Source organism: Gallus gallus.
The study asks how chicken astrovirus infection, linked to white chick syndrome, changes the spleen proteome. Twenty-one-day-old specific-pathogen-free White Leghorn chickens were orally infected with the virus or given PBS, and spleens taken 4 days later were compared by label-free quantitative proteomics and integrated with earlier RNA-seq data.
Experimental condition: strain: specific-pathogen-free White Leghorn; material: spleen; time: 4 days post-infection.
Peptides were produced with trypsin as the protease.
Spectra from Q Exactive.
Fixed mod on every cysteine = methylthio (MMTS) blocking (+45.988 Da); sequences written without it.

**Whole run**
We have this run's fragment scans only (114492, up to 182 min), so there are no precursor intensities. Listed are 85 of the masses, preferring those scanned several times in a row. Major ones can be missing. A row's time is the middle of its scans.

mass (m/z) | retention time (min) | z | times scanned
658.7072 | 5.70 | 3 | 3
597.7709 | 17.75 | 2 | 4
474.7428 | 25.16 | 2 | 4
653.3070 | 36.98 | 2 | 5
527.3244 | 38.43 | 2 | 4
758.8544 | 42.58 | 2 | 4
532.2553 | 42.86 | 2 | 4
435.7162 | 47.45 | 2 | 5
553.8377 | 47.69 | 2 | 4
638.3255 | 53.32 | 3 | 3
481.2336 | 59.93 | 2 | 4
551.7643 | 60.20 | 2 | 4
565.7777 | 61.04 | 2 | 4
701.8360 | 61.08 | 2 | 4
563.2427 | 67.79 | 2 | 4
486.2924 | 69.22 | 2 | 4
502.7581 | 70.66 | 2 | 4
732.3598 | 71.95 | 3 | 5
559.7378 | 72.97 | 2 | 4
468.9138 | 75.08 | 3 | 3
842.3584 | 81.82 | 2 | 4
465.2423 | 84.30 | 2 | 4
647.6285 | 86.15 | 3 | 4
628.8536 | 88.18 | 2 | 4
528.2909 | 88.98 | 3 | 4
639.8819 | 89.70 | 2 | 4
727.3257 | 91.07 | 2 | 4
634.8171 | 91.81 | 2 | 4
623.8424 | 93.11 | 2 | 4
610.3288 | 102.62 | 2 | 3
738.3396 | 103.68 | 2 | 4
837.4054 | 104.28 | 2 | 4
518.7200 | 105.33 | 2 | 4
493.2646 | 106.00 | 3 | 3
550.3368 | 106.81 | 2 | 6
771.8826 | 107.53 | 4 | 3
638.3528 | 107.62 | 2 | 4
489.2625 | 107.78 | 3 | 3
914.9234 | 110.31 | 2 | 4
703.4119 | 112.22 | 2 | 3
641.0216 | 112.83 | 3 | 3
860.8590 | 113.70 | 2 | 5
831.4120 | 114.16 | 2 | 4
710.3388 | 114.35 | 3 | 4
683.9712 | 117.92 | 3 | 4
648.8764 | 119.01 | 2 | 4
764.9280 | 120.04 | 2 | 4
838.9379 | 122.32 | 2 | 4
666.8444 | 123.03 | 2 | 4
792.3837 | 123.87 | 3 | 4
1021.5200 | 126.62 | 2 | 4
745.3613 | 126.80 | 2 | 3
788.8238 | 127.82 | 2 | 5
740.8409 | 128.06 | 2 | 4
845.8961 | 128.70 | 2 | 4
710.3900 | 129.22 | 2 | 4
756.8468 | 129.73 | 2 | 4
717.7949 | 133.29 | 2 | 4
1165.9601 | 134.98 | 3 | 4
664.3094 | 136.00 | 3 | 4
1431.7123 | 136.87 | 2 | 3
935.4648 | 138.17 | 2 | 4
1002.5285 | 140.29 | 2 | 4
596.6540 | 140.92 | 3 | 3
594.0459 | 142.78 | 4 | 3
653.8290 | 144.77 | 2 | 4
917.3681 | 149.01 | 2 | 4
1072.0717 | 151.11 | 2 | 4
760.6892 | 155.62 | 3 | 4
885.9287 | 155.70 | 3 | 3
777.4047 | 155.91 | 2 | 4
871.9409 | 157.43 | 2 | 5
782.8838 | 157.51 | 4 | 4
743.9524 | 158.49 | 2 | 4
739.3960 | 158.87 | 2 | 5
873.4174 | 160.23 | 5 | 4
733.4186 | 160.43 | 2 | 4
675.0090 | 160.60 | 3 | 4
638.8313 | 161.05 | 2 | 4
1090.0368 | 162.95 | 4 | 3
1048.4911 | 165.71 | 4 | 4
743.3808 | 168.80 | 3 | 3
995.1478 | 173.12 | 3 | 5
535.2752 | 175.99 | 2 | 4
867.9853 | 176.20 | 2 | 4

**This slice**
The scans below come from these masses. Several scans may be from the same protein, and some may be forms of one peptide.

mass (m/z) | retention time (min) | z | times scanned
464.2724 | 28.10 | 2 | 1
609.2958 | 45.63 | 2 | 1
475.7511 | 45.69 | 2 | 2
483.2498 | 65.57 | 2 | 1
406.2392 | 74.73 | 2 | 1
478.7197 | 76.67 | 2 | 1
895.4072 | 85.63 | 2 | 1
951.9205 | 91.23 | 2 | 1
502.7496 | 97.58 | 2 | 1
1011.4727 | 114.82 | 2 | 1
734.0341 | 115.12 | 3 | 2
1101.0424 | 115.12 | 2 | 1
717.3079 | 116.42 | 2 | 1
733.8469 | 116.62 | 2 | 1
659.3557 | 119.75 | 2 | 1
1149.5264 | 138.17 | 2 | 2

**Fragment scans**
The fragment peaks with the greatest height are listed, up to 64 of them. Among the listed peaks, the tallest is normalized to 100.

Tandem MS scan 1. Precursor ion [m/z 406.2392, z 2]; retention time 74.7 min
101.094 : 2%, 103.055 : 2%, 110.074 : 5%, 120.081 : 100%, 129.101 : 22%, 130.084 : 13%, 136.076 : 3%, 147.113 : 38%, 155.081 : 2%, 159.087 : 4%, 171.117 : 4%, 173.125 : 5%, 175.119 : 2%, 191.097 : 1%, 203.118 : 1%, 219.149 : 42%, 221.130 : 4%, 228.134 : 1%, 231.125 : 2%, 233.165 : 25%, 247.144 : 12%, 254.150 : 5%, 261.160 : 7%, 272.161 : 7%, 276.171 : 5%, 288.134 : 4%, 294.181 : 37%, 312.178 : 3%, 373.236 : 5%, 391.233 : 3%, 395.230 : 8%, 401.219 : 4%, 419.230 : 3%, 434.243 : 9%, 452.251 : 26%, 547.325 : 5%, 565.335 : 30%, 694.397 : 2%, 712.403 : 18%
Putative peptide: VFIGTFK, probability 99%
Source protein: Small nuclear ribonucleoprotein-associated protein B' (SNRPB, Q9PV94)
Peak labels: immonium F = 120.081, a2 = 219.149, y1 = 147.113, y2 = 294.181, y5 = 565.335, y4 = 452.251, internal FI-CO = 233.165, y1-H2O = 129.101, y6 = 712.403, y1-NH3 = 130.084, b2 = 247.144, y4-H2O = 434.243, y3 = 395.230, internal IGT = 272.161, internal FI = 261.160, internal IGT-H2O = 254.150, y2-H2O = 276.171, y5-H2O = 547.325, internal FIGT = 419.230, y6-H2O = 694.397

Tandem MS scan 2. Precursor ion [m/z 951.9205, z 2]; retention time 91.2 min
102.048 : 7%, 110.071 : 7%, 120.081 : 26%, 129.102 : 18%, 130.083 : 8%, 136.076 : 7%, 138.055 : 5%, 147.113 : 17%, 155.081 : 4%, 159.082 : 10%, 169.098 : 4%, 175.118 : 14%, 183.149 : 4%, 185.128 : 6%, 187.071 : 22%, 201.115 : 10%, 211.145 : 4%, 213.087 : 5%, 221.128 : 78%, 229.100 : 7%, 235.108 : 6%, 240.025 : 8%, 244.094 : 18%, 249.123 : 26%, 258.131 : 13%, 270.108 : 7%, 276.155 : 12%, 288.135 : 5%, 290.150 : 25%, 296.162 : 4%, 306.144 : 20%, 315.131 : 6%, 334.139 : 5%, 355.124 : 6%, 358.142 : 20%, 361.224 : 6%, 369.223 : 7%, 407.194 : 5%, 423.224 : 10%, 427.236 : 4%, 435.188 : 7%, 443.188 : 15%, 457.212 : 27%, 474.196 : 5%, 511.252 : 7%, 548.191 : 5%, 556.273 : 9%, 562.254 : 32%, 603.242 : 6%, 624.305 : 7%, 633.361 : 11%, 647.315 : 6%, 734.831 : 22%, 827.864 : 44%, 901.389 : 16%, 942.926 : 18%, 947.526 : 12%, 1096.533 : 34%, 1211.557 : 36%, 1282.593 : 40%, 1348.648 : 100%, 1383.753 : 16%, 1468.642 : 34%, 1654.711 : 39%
Putative peptide: TFGEGEADCGTRPLFEK, probability 99%
Source protein: Prothrombin (F2, A0A8V0ZY87)
Peak labels: a2 = 221.128, y15^2 = 827.864, y11 = 1282.593, y15 = 1654.711, y10 = 1211.557, y9 = 1096.533, y13 = 1468.642, b2 = 249.123, immonium F = 120.081, internal GE = 187.071, y13^2 = 734.831, b3 = 306.144, precursor-H2O^2 = 942.926, y1-H2O = 129.102, y1 = 147.113, y16^2 = 901.389, y8 = 947.526, y2 = 276.155, y5 = 633.361, y3 = 423.224, b4 = 435.188, b6-H2O = 603.242, b3-H2O = 288.135, a4 = 407.194, internal FGE = 334.139, b5-H2O = 474.196, internal PL-CO = 183.149, internal PL = 211.145
Looks chimeric with: GGEQALPAGTFDLGAQSER (2+, m/z 952.46): y1 = 175.118, b3 = 244.094, b5 = 443.188, b6 = 556.273, y6 = 647.315, y13 = 1348.648

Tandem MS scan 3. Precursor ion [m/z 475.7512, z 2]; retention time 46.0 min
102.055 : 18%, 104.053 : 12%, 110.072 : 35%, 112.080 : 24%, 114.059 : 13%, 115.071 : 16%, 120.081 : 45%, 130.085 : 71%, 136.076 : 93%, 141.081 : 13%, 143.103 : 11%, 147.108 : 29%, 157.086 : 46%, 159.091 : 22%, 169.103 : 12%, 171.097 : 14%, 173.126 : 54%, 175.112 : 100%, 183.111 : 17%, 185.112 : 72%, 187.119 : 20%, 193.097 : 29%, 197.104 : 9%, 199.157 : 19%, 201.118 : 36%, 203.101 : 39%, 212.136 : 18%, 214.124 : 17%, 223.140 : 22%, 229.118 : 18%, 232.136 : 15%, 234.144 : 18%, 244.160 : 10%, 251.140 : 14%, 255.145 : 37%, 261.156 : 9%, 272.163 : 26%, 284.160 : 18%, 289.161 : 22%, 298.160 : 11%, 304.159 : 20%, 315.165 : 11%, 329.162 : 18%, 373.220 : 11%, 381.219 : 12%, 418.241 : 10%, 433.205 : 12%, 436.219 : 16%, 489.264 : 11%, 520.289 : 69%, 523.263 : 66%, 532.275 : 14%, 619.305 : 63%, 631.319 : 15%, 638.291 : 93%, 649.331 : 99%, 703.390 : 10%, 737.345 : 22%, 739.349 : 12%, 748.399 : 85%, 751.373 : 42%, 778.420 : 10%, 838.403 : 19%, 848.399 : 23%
Putative peptide: TTVEFTPR, probability 98%
Source protein: Prothrombin (F2, A0A8V0ZY87)
Peak labels: y5 = 649.331, y6 = 748.399, y4 = 520.289, immonium F = 120.081, b2 = 203.101, y2-NH3 = 255.145, immonium E = 102.055, b3-H2O = 284.160, y5-H2O = 631.319, y3 = 373.220

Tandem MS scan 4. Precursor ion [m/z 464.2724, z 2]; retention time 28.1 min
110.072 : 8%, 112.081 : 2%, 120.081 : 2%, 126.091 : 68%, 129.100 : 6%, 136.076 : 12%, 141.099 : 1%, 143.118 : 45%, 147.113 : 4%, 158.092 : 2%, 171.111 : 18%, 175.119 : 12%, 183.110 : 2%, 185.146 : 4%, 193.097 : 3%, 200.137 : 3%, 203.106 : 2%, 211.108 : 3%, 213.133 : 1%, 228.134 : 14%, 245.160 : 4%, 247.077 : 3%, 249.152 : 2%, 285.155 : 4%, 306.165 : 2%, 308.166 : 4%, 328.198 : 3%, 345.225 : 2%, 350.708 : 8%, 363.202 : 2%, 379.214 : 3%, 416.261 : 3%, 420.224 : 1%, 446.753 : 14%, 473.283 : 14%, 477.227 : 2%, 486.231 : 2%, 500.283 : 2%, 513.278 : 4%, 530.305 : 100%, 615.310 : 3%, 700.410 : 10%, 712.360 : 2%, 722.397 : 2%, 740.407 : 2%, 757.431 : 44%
Putative peptide: GLGGLGGLAGR, probability 95%
Source protein: Ubiquitin carboxyl-terminal hydrolase (USP43, A0A8V1ANZ1)
Peak labels: y6 = 530.305, a2 = 143.118, y9 = 757.431, b2 = 171.111, y5 = 473.283, b3 = 228.134, y1 = 175.119, y8 = 700.410, y8^2 = 350.708, b4 = 285.155, y6-NH3 = 513.278, y4 = 416.261, a3 = 200.137, y9-NH3 = 740.407, y1-NH3 = 158.092

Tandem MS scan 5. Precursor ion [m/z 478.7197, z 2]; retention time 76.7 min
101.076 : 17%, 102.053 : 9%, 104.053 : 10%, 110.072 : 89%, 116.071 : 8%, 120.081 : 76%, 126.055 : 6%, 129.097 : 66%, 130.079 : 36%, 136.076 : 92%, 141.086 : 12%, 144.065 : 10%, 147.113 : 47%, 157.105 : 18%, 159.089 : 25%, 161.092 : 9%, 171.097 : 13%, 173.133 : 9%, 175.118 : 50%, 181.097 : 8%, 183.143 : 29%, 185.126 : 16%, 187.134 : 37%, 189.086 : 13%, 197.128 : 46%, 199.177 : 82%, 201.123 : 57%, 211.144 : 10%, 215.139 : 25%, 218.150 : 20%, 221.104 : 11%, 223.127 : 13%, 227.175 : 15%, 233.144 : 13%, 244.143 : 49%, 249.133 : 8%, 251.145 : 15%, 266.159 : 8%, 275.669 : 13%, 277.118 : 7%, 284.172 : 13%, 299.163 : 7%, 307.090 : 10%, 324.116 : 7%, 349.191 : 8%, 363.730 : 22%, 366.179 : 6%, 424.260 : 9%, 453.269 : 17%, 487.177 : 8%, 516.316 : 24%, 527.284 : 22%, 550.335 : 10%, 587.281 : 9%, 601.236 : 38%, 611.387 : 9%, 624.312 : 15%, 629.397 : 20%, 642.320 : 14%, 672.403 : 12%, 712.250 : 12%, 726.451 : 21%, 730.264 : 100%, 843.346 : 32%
Putative peptide: LLENYCR, probability 95%
Source protein: Prothrombin (F2, A0A8V0ZY87)
Peak labels: y5 = 730.264, immonium Y = 136.076, a2 = 199.177, y1 = 175.118, y6 = 843.346, b2 = 227.175, y5-H2O = 712.250, y2-NH3 = 307.090, y3 = 487.177, y2 = 324.116

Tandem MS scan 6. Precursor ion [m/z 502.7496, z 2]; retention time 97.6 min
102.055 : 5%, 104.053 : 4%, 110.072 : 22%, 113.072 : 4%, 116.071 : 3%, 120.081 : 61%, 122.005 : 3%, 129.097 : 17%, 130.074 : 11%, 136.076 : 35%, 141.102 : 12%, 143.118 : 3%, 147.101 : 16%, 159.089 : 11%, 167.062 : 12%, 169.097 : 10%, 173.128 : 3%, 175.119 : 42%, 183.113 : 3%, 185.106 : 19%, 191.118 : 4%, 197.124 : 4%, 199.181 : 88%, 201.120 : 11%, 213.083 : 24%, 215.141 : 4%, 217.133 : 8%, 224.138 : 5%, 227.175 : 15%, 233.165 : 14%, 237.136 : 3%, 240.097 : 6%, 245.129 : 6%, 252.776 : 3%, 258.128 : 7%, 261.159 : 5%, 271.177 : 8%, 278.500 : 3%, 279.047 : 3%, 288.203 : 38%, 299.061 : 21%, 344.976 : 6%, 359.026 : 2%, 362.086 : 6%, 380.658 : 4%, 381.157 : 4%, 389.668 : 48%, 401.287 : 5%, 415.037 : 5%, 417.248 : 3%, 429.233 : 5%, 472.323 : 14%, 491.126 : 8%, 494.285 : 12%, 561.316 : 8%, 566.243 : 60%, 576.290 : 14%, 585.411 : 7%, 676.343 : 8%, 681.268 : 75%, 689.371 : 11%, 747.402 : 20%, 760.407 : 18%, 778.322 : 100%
Putative peptide: LLPDCEIR, probability 99%
Source protein: Hexokinase-2 (HK2, A0A8V0ZAR2)
Peak labels: y6 = 778.322, a2 = 199.181, y5 = 681.268, y4 = 566.243, y6^2 = 389.668, y1 = 175.119, y2 = 288.203, b2 = 227.175, y2-NH3 = 271.177, internal PDCE = 491.126, internal PDC = 362.086, immonium E = 102.055, y6-H2O^2 = 380.658, y3 = 417.248, internal CE = 279.047

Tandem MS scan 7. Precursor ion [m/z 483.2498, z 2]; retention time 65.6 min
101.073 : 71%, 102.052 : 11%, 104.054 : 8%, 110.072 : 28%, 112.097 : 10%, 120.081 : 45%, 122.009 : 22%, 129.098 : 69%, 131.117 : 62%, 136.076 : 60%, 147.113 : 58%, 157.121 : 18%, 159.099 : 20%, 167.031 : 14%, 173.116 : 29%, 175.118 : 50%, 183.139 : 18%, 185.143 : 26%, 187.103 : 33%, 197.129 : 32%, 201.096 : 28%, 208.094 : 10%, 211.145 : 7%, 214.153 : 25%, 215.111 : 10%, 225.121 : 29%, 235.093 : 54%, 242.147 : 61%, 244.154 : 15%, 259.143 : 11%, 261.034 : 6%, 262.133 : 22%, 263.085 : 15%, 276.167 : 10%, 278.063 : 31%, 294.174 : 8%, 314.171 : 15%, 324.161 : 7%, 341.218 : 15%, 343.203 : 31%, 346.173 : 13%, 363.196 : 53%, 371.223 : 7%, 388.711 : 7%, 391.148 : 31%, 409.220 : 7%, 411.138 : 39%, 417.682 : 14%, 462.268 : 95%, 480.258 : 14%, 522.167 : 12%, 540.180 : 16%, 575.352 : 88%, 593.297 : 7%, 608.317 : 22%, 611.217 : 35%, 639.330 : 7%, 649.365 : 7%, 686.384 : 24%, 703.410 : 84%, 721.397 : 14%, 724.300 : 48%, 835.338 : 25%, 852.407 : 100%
Putative peptide: ICQIVSTR, probability 99%
Source protein: Hexokinase-2 (HK2, A0A8V0ZAR2)
Peak labels: y7 = 852.407, y4 = 462.268, y5 = 575.352, y6 = 703.410, a2 = 235.093, y3 = 363.196, y1 = 175.118, y6-H2O^2 = 343.203, b3 = 391.148, y6-NH3 = 686.384, b2 = 263.085, internal QIV = 341.218, y3-NH3 = 346.173, y2-NH3 = 259.143, y2 = 276.167
Looks chimeric with: LQLAECDK (2+, m/z 483.23): y1 = 147.113, y3 = 411.138, y4 = 540.180, y5 = 611.217, y6 = 724.300

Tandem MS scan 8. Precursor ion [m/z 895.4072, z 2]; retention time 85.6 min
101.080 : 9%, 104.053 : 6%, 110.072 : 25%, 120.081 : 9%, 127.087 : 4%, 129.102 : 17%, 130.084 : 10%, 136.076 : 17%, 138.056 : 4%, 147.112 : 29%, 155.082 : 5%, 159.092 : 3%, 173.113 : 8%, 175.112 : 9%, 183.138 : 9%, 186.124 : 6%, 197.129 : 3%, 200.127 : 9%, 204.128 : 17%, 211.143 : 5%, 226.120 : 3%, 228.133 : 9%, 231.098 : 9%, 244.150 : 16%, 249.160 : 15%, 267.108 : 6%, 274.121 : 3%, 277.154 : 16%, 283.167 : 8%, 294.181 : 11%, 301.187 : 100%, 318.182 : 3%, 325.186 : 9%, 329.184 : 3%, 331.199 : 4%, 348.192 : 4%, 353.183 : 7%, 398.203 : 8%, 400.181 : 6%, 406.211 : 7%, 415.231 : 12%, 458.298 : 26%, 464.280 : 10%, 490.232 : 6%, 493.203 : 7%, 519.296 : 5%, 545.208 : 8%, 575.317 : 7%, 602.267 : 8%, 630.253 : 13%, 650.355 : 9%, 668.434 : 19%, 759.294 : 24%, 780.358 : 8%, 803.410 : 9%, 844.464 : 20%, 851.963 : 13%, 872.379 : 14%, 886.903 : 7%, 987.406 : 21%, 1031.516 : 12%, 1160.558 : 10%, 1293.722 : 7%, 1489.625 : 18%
Putative peptide: TEFDHEIDMGSLNPGK, probability 99%
Source protein: Hexokinase-2 (HK2, A0A8V0ZAR2)
Peak labels: y3 = 301.187, y1 = 147.112, immonium H = 110.072, b6 = 759.294, b8 = 987.406, b13 = 1489.625, y1-H2O = 129.102, b7 = 872.379, b5 = 630.253, y10 = 1031.516, y4 = 415.231, y11 = 1160.558, y1-NH3 = 130.084, immonium F = 120.081, y8 = 803.410, b2 = 231.098, internal LN = 228.133, internal LNP = 325.186, y14^2 = 780.358, y4-NH3 = 398.203, y2-H2O = 186.124, immonium M = 104.053, internal HE = 267.108, internal PG = 155.082, internal PG-CO = 127.087

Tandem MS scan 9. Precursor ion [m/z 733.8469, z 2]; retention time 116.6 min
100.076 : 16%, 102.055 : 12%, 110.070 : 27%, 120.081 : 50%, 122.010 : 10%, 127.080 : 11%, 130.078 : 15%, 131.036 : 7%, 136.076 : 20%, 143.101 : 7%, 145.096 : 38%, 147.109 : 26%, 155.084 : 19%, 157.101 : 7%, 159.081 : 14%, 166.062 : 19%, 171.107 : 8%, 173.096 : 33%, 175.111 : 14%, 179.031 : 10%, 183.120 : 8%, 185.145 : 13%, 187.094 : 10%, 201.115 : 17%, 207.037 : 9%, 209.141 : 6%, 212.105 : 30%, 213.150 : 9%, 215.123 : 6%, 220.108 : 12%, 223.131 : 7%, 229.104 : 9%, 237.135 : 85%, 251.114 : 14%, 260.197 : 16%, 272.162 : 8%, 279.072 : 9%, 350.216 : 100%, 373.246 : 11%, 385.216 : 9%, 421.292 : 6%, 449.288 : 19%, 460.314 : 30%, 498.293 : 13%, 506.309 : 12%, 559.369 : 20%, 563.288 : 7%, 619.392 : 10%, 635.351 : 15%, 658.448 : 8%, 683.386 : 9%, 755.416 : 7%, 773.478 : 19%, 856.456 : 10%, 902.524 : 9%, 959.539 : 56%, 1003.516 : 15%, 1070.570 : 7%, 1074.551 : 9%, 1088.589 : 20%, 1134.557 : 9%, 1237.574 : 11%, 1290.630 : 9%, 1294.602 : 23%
Putative peptide: ATGCEGEDVVSLLK, probability 99%
Source protein: Hexokinase-2 (HK2, A0A8V0ZAR2)
Peak labels: y9 = 959.539, a2 = 145.096, b3-H2O = 212.105, y4 = 460.314, y12 = 1294.602, y10 = 1088.589, b2-H2O = 155.084, y7 = 773.478, y2 = 260.197, immonium E = 102.055, y11 = 1237.574, y8 = 902.524, y6 = 658.448, y10-H2O = 1070.570

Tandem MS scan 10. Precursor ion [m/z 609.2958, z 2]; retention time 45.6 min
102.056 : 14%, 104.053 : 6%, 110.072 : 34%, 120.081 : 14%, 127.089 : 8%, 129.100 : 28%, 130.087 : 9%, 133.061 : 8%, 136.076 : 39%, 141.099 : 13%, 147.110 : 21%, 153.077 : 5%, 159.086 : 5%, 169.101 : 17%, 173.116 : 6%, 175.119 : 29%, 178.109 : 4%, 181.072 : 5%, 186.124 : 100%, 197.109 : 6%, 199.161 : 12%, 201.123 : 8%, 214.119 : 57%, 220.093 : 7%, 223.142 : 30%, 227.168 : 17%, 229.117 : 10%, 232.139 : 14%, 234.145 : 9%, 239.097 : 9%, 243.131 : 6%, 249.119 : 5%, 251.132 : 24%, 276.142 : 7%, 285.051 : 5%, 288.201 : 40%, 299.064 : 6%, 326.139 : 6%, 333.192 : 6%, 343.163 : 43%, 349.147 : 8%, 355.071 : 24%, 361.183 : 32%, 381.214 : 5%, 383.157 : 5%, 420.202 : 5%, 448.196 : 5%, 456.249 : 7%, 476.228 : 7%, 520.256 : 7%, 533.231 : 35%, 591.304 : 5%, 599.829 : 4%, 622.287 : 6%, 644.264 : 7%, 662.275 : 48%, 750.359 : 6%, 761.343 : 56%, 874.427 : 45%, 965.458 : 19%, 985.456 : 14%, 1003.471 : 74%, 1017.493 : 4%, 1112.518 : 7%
Putative peptide: NVELVEGDEGR picked at isotope +1, probability 99%
Source protein: Hexokinase-2 (HK2, A0A8V0ZAR2)
Peak labels: a2 = 186.124, y9 = 1003.471, b2 = 214.119, y7 = 761.343, y6 = 662.275, y8 = 874.427, b3 = 343.163, y5 = 533.231, y3 = 361.183, y1 = 175.119, y2 = 232.139, b9 = 985.456, immonium E = 102.056, internal VE = 229.117, internal VE-CO = 201.123, b4 = 456.249, y6-H2O = 644.264

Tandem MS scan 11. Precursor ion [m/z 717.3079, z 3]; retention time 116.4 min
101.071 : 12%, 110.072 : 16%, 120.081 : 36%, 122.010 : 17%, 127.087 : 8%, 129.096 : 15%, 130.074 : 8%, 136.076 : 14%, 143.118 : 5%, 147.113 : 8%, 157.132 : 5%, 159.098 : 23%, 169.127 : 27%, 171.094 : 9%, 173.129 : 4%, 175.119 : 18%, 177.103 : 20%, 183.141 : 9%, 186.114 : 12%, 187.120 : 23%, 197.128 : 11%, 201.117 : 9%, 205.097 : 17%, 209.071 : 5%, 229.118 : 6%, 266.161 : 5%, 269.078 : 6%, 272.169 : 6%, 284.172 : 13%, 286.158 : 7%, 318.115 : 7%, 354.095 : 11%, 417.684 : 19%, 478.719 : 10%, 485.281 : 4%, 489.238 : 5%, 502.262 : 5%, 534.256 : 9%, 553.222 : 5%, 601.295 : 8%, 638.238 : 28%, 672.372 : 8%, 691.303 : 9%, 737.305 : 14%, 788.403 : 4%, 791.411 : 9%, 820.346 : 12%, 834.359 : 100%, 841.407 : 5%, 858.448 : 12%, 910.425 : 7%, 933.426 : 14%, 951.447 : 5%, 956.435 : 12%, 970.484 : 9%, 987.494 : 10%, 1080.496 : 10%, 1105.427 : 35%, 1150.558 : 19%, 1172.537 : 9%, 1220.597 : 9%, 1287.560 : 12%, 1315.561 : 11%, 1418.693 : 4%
Putative peptide: DPTVEREECPIPVCGQER picked at isotope +1, probability 90%
Source protein: Prothrombin (F2, A0A8V0ZY87)
Peak labels: y7 = 834.359, b9 = 1105.427, y5 = 638.238, y7^2 = 417.684, y1 = 175.119, y6 = 737.305, b8 = 956.435, immonium Q = 101.071, b11 = 1315.561, b8^2 = 478.719, y4 = 489.238, b9^2 = 553.222

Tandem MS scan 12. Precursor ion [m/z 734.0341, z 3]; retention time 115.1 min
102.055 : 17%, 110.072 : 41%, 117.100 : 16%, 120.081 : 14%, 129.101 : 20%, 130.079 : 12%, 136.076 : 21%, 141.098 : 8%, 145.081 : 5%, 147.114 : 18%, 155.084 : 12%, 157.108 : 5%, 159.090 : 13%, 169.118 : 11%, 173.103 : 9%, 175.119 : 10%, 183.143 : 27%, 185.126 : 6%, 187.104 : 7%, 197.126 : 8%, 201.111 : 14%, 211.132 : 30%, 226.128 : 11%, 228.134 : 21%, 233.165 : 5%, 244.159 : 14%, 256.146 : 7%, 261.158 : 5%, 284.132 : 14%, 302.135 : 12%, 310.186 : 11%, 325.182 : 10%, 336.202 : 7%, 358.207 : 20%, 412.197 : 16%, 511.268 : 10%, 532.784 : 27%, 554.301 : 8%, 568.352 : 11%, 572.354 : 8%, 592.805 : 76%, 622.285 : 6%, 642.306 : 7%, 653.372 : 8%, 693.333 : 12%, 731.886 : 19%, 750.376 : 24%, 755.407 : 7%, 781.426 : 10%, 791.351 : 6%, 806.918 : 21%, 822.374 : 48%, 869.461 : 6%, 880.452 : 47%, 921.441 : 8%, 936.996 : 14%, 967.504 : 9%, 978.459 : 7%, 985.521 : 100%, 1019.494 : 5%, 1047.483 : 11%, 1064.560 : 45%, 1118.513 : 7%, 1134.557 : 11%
Putative peptide: VVHGNDAEVGSAPWQVMLYK, probability 99%
Source protein: Prothrombin (F2, A0A8V0ZY87)
Peak labels: b8 = 822.374, y8 = 1064.560, immonium H = 110.072, y8^2 = 532.784, immonium Y = 136.076, y1-H2O = 129.101, y1 = 147.114, immonium E = 102.055, internal PWQ = 412.197, immonium W = 159.090, b7 = 693.333, b11-H2O = 1047.483, internal PWQV = 511.268, y6 = 781.426, y7 = 967.504, y5 = 653.372, b9 = 921.441, y4 = 554.301, internal PWQVM = 642.306, b3 = 336.202, b10 = 978.459, b12-H2O = 1118.513, b6 = 622.285

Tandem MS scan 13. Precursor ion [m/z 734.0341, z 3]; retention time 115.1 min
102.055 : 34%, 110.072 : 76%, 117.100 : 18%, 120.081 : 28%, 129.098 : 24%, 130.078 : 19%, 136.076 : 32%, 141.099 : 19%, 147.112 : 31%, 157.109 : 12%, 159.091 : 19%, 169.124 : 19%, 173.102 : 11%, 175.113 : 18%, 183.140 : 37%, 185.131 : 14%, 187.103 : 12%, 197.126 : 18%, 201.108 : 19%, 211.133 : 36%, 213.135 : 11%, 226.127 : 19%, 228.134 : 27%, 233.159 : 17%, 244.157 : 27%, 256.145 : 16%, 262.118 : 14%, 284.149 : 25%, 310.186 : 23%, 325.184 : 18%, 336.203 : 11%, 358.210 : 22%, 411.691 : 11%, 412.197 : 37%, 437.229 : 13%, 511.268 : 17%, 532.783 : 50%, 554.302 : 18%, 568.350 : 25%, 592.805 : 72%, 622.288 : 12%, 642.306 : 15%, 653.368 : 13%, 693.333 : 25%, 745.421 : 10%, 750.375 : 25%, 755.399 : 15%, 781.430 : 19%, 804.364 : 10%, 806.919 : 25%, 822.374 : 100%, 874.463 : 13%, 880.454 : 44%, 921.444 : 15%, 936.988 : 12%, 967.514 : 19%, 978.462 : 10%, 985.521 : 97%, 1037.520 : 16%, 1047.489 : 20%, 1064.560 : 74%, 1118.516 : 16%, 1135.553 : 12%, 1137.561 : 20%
The same precursor as scan 12 and at about the same time. Recurring here: that scan's b10, y1, y4, y5, y6, y7, y8 and y8^2.
Putative peptide: VVHGNDAEVGSAPWQVMLYK, probability 99%
Source protein: Prothrombin (F2, A0A8V0ZY87)
Peak labels: b8 = 822.374, immonium H = 110.072, y8 = 1064.560, y8^2 = 532.783, internal PWQ = 412.197, immonium E = 102.055, immonium Y = 136.076, y1 = 147.112, b7 = 693.333, b11-H2O = 1047.489, y7 = 967.514, immonium W = 159.091, y6 = 781.430, y4 = 554.302, internal PWQV = 511.268, b12-H2O = 1118.516, internal PWQVM = 642.306, b9 = 921.444, y5 = 653.368, b6 = 622.288, b3 = 336.203, b8^2 = 411.691, b10 = 978.462, b8-H2O = 804.364

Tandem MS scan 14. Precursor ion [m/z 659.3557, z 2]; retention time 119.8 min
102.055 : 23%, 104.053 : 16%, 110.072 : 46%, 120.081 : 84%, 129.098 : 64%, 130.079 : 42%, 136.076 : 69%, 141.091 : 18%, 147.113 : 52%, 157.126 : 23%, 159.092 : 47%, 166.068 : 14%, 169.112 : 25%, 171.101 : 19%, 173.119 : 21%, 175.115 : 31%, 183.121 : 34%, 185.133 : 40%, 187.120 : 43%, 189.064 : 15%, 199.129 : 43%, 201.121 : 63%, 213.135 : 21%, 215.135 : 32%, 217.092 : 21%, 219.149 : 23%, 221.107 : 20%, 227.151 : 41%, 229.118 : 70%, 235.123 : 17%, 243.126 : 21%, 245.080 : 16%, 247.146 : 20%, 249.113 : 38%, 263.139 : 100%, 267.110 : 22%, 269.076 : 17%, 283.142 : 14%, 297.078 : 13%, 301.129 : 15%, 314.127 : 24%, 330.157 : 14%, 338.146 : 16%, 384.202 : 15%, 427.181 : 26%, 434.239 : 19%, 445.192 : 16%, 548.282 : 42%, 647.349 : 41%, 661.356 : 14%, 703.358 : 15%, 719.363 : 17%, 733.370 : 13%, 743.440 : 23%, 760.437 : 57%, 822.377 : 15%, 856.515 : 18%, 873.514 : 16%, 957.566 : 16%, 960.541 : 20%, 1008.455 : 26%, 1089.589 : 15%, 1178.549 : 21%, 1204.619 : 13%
Putative peptide: LDESILVNWTK, probability 99%
Source protein: Hexokinase-2 (HK2, A0A8V0ZAR2)
Peak labels: b2 = 229.118, a2 = 201.121, y6 = 760.437, y1 = 147.113, immonium W = 159.092, y4 = 548.282, y5 = 647.349, b4-H2O = 427.181, immonium E = 102.055, y8 = 960.541, y3 = 434.239, b4 = 445.192, y7 = 873.514, y9 = 1089.589, y10 = 1204.619

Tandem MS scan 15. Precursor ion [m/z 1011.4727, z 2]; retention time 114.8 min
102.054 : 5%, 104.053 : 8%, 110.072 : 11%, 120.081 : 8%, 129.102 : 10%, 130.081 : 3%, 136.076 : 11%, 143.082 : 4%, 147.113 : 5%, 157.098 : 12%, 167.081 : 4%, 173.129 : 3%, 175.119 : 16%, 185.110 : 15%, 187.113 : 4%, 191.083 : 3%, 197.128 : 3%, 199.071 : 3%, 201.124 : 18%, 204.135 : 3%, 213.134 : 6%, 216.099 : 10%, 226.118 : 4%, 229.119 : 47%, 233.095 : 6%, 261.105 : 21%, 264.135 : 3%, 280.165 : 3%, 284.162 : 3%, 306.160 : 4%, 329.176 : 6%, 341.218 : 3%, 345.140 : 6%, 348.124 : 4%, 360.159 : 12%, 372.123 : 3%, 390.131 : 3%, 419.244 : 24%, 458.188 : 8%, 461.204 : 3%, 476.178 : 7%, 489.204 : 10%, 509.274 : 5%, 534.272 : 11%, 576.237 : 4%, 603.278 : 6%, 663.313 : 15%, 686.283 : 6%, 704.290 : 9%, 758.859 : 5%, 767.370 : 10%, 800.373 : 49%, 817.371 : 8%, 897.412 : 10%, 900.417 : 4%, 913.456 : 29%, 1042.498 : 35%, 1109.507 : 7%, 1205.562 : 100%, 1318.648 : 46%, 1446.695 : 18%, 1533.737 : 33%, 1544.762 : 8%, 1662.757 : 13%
Putative peptide: VEMESQIYEIHEDLMR, probability 99%
Source protein: Hexokinase-2 (HK2, A0A8V0ZAR2)
Peak labels: y9 = 1205.562, y6 = 800.373, b2 = 229.119, y10 = 1318.648, y8 = 1042.498, y12 = 1533.737, y7 = 913.456, y3 = 419.244, a2 = 201.124, y11 = 1446.695, y1 = 175.119, y5 = 663.313, b3 = 360.159, immonium H = 110.072, immonium Y = 136.076, y4 = 534.272, b4 = 489.204, y12^2 = 767.370, y14^2 = 897.412, internal SQ = 216.099, b6 = 704.290, immonium M = 104.053, b7 = 817.371, internal MESQ = 476.178, internal ESQ = 345.140, y9^2 = 603.278, b6-H2O = 686.283, immonium E = 102.054, y12-NH3^2 = 758.859, internal MES = 348.124, b5 = 576.237, y2 = 306.160, internal EME = 390.131, a4 = 461.204, internal EME-H2O = 372.123

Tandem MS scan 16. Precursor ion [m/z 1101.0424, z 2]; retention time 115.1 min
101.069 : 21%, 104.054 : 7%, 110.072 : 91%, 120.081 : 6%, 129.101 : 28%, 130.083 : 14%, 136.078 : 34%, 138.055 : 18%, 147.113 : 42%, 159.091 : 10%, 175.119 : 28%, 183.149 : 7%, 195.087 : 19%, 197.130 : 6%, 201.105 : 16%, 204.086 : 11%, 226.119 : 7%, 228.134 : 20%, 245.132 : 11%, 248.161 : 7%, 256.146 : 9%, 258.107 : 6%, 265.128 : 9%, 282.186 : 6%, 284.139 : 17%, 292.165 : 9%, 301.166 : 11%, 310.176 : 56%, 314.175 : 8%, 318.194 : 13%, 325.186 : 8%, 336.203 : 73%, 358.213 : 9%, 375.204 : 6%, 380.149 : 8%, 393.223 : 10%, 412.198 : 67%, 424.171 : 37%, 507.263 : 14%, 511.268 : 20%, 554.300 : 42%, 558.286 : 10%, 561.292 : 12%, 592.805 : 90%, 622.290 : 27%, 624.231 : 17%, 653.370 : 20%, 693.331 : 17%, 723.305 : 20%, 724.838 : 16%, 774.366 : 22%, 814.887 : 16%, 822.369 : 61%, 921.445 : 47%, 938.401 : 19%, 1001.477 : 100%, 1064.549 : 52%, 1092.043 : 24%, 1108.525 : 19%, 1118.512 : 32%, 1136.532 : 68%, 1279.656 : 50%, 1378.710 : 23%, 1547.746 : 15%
Putative peptide: VVHGNDAEVGSAPWQVMLYK picked at isotope +1, probability 99%
Source protein: Prothrombin (F2, A0A8V0ZY87)
Peak labels: y18^2 = 1001.477, immonium H = 110.072, b3 = 336.203, b12 = 1136.532, internal PWQ = 412.198, b8 = 822.369, y2 = 310.176, y8 = 1064.549, y11 = 1279.656, b9 = 921.445, y1 = 147.113, y4 = 554.300, immonium Y = 136.078, b12-H2O = 1118.512, y1-H2O = 129.101, b6 = 622.290, precursor-NH3^2 = 1092.043, y12 = 1378.710, b15^2 = 774.366, immonium Q = 101.069, y5 = 653.370, internal QV = 228.134, internal PWQV = 511.268, internal HG = 195.087, internal PW = 284.139, b7 = 693.331, b16-H2O^2 = 814.887, b15 = 1547.746, b5 = 507.263, b3-H2O = 318.194, internal ML = 245.132, b4 = 393.223, immonium W = 159.091, internal PW-CO = 256.146, y2-H2O = 292.165, immonium M = 104.054

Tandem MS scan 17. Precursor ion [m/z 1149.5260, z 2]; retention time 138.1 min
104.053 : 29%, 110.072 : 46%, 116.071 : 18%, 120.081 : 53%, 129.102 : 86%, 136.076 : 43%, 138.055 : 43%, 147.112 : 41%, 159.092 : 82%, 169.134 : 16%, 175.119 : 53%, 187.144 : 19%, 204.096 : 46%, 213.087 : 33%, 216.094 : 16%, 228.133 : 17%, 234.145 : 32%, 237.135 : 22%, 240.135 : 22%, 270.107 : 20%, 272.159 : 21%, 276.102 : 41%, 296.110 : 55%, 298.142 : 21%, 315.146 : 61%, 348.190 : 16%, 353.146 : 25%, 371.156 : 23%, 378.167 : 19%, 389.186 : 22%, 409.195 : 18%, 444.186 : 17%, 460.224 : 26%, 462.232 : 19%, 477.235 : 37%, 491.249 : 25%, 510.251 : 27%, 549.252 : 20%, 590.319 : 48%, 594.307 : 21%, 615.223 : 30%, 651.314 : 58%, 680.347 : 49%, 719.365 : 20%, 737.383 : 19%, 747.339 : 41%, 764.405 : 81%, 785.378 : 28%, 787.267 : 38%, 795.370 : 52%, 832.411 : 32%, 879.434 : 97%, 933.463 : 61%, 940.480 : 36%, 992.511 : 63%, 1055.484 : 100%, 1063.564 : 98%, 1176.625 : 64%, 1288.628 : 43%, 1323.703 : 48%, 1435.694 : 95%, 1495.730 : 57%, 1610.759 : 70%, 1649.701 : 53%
Putative peptide: STPDGTEDGDFLALDLGGTNFR, probability 99%
Source protein: Hexokinase-2 (HK2, A0A8V0ZAR2)
Peak labels: y20^2 = 1055.484, y10 = 1063.564, y8 = 879.434, y7 = 764.405, y15 = 1610.759, y11 = 1176.625, y9 = 992.511, y6 = 651.314, y14 = 1495.730, y1 = 175.119, immonium F = 120.081, y12 = 1323.703, internal PDGTED = 615.223, internal TPDG = 371.156, y5 = 594.307, internal PDG = 270.107, internal LGG = 228.133

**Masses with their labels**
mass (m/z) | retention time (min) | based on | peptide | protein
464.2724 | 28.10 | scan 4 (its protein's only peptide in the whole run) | GLGGLGGLAGR | USP43 (rests on one peptide)
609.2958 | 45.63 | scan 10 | NVELVEGDEGR picked at isotope +1 | HK2
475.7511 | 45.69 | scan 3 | TTVEFTPR | Prothrombin (A0A8V0ZY87)
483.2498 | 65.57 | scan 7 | ICQIVSTR | HK2
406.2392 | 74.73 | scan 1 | VFIGTFK | SNRPB
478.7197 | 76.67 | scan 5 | LLENYCR | Prothrombin (A0A8V0ZY87)
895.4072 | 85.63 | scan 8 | TEFDHEIDMGSLNPGK | HK2
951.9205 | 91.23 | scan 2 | TFGEGEADCGTRPLFEK | Prothrombin (A0A8V0ZY87)
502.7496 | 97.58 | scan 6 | LLPDCEIR | HK2
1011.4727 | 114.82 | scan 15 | VEMESQIYEIHEDLMR | HK2
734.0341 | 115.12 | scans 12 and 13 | VVHGNDAEVGSAPWQVMLYK | Prothrombin (A0A8V0ZY87)
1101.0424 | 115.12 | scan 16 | VVHGNDAEVGSAPWQVMLYK picked at isotope +1 | Prothrombin (A0A8V0ZY87)
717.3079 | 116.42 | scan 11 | DPTVEREECPIPVCGQER picked at isotope +1 | Prothrombin (A0A8V0ZY87)
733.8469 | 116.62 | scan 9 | ATGCEGEDVVSLLK | HK2
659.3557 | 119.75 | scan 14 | LDESILVNWTK | HK2
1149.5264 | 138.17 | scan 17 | STPDGTEDGDFLALDLGGTNFR | HK2

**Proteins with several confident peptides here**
- Scans 2, 3, 5, 11, 12, 13 and 16: 5 peptides of Prothrombin (F2, A0A8V0ZY87). These scans cover residues 209-234, 288-294, 352-368 and 388-407 of its 644 residues.
- Scans 6, 7, 8, 9, 10, 14, 15 and 17: 8 peptides of Hexokinase-2 (HK2, A0A8V0ZAR2). These scans cover residues 403-424, 438-453, 496-506, 608-623, 707-714, 767-774, 958-971 and 1025-1035 of its 1250 residues.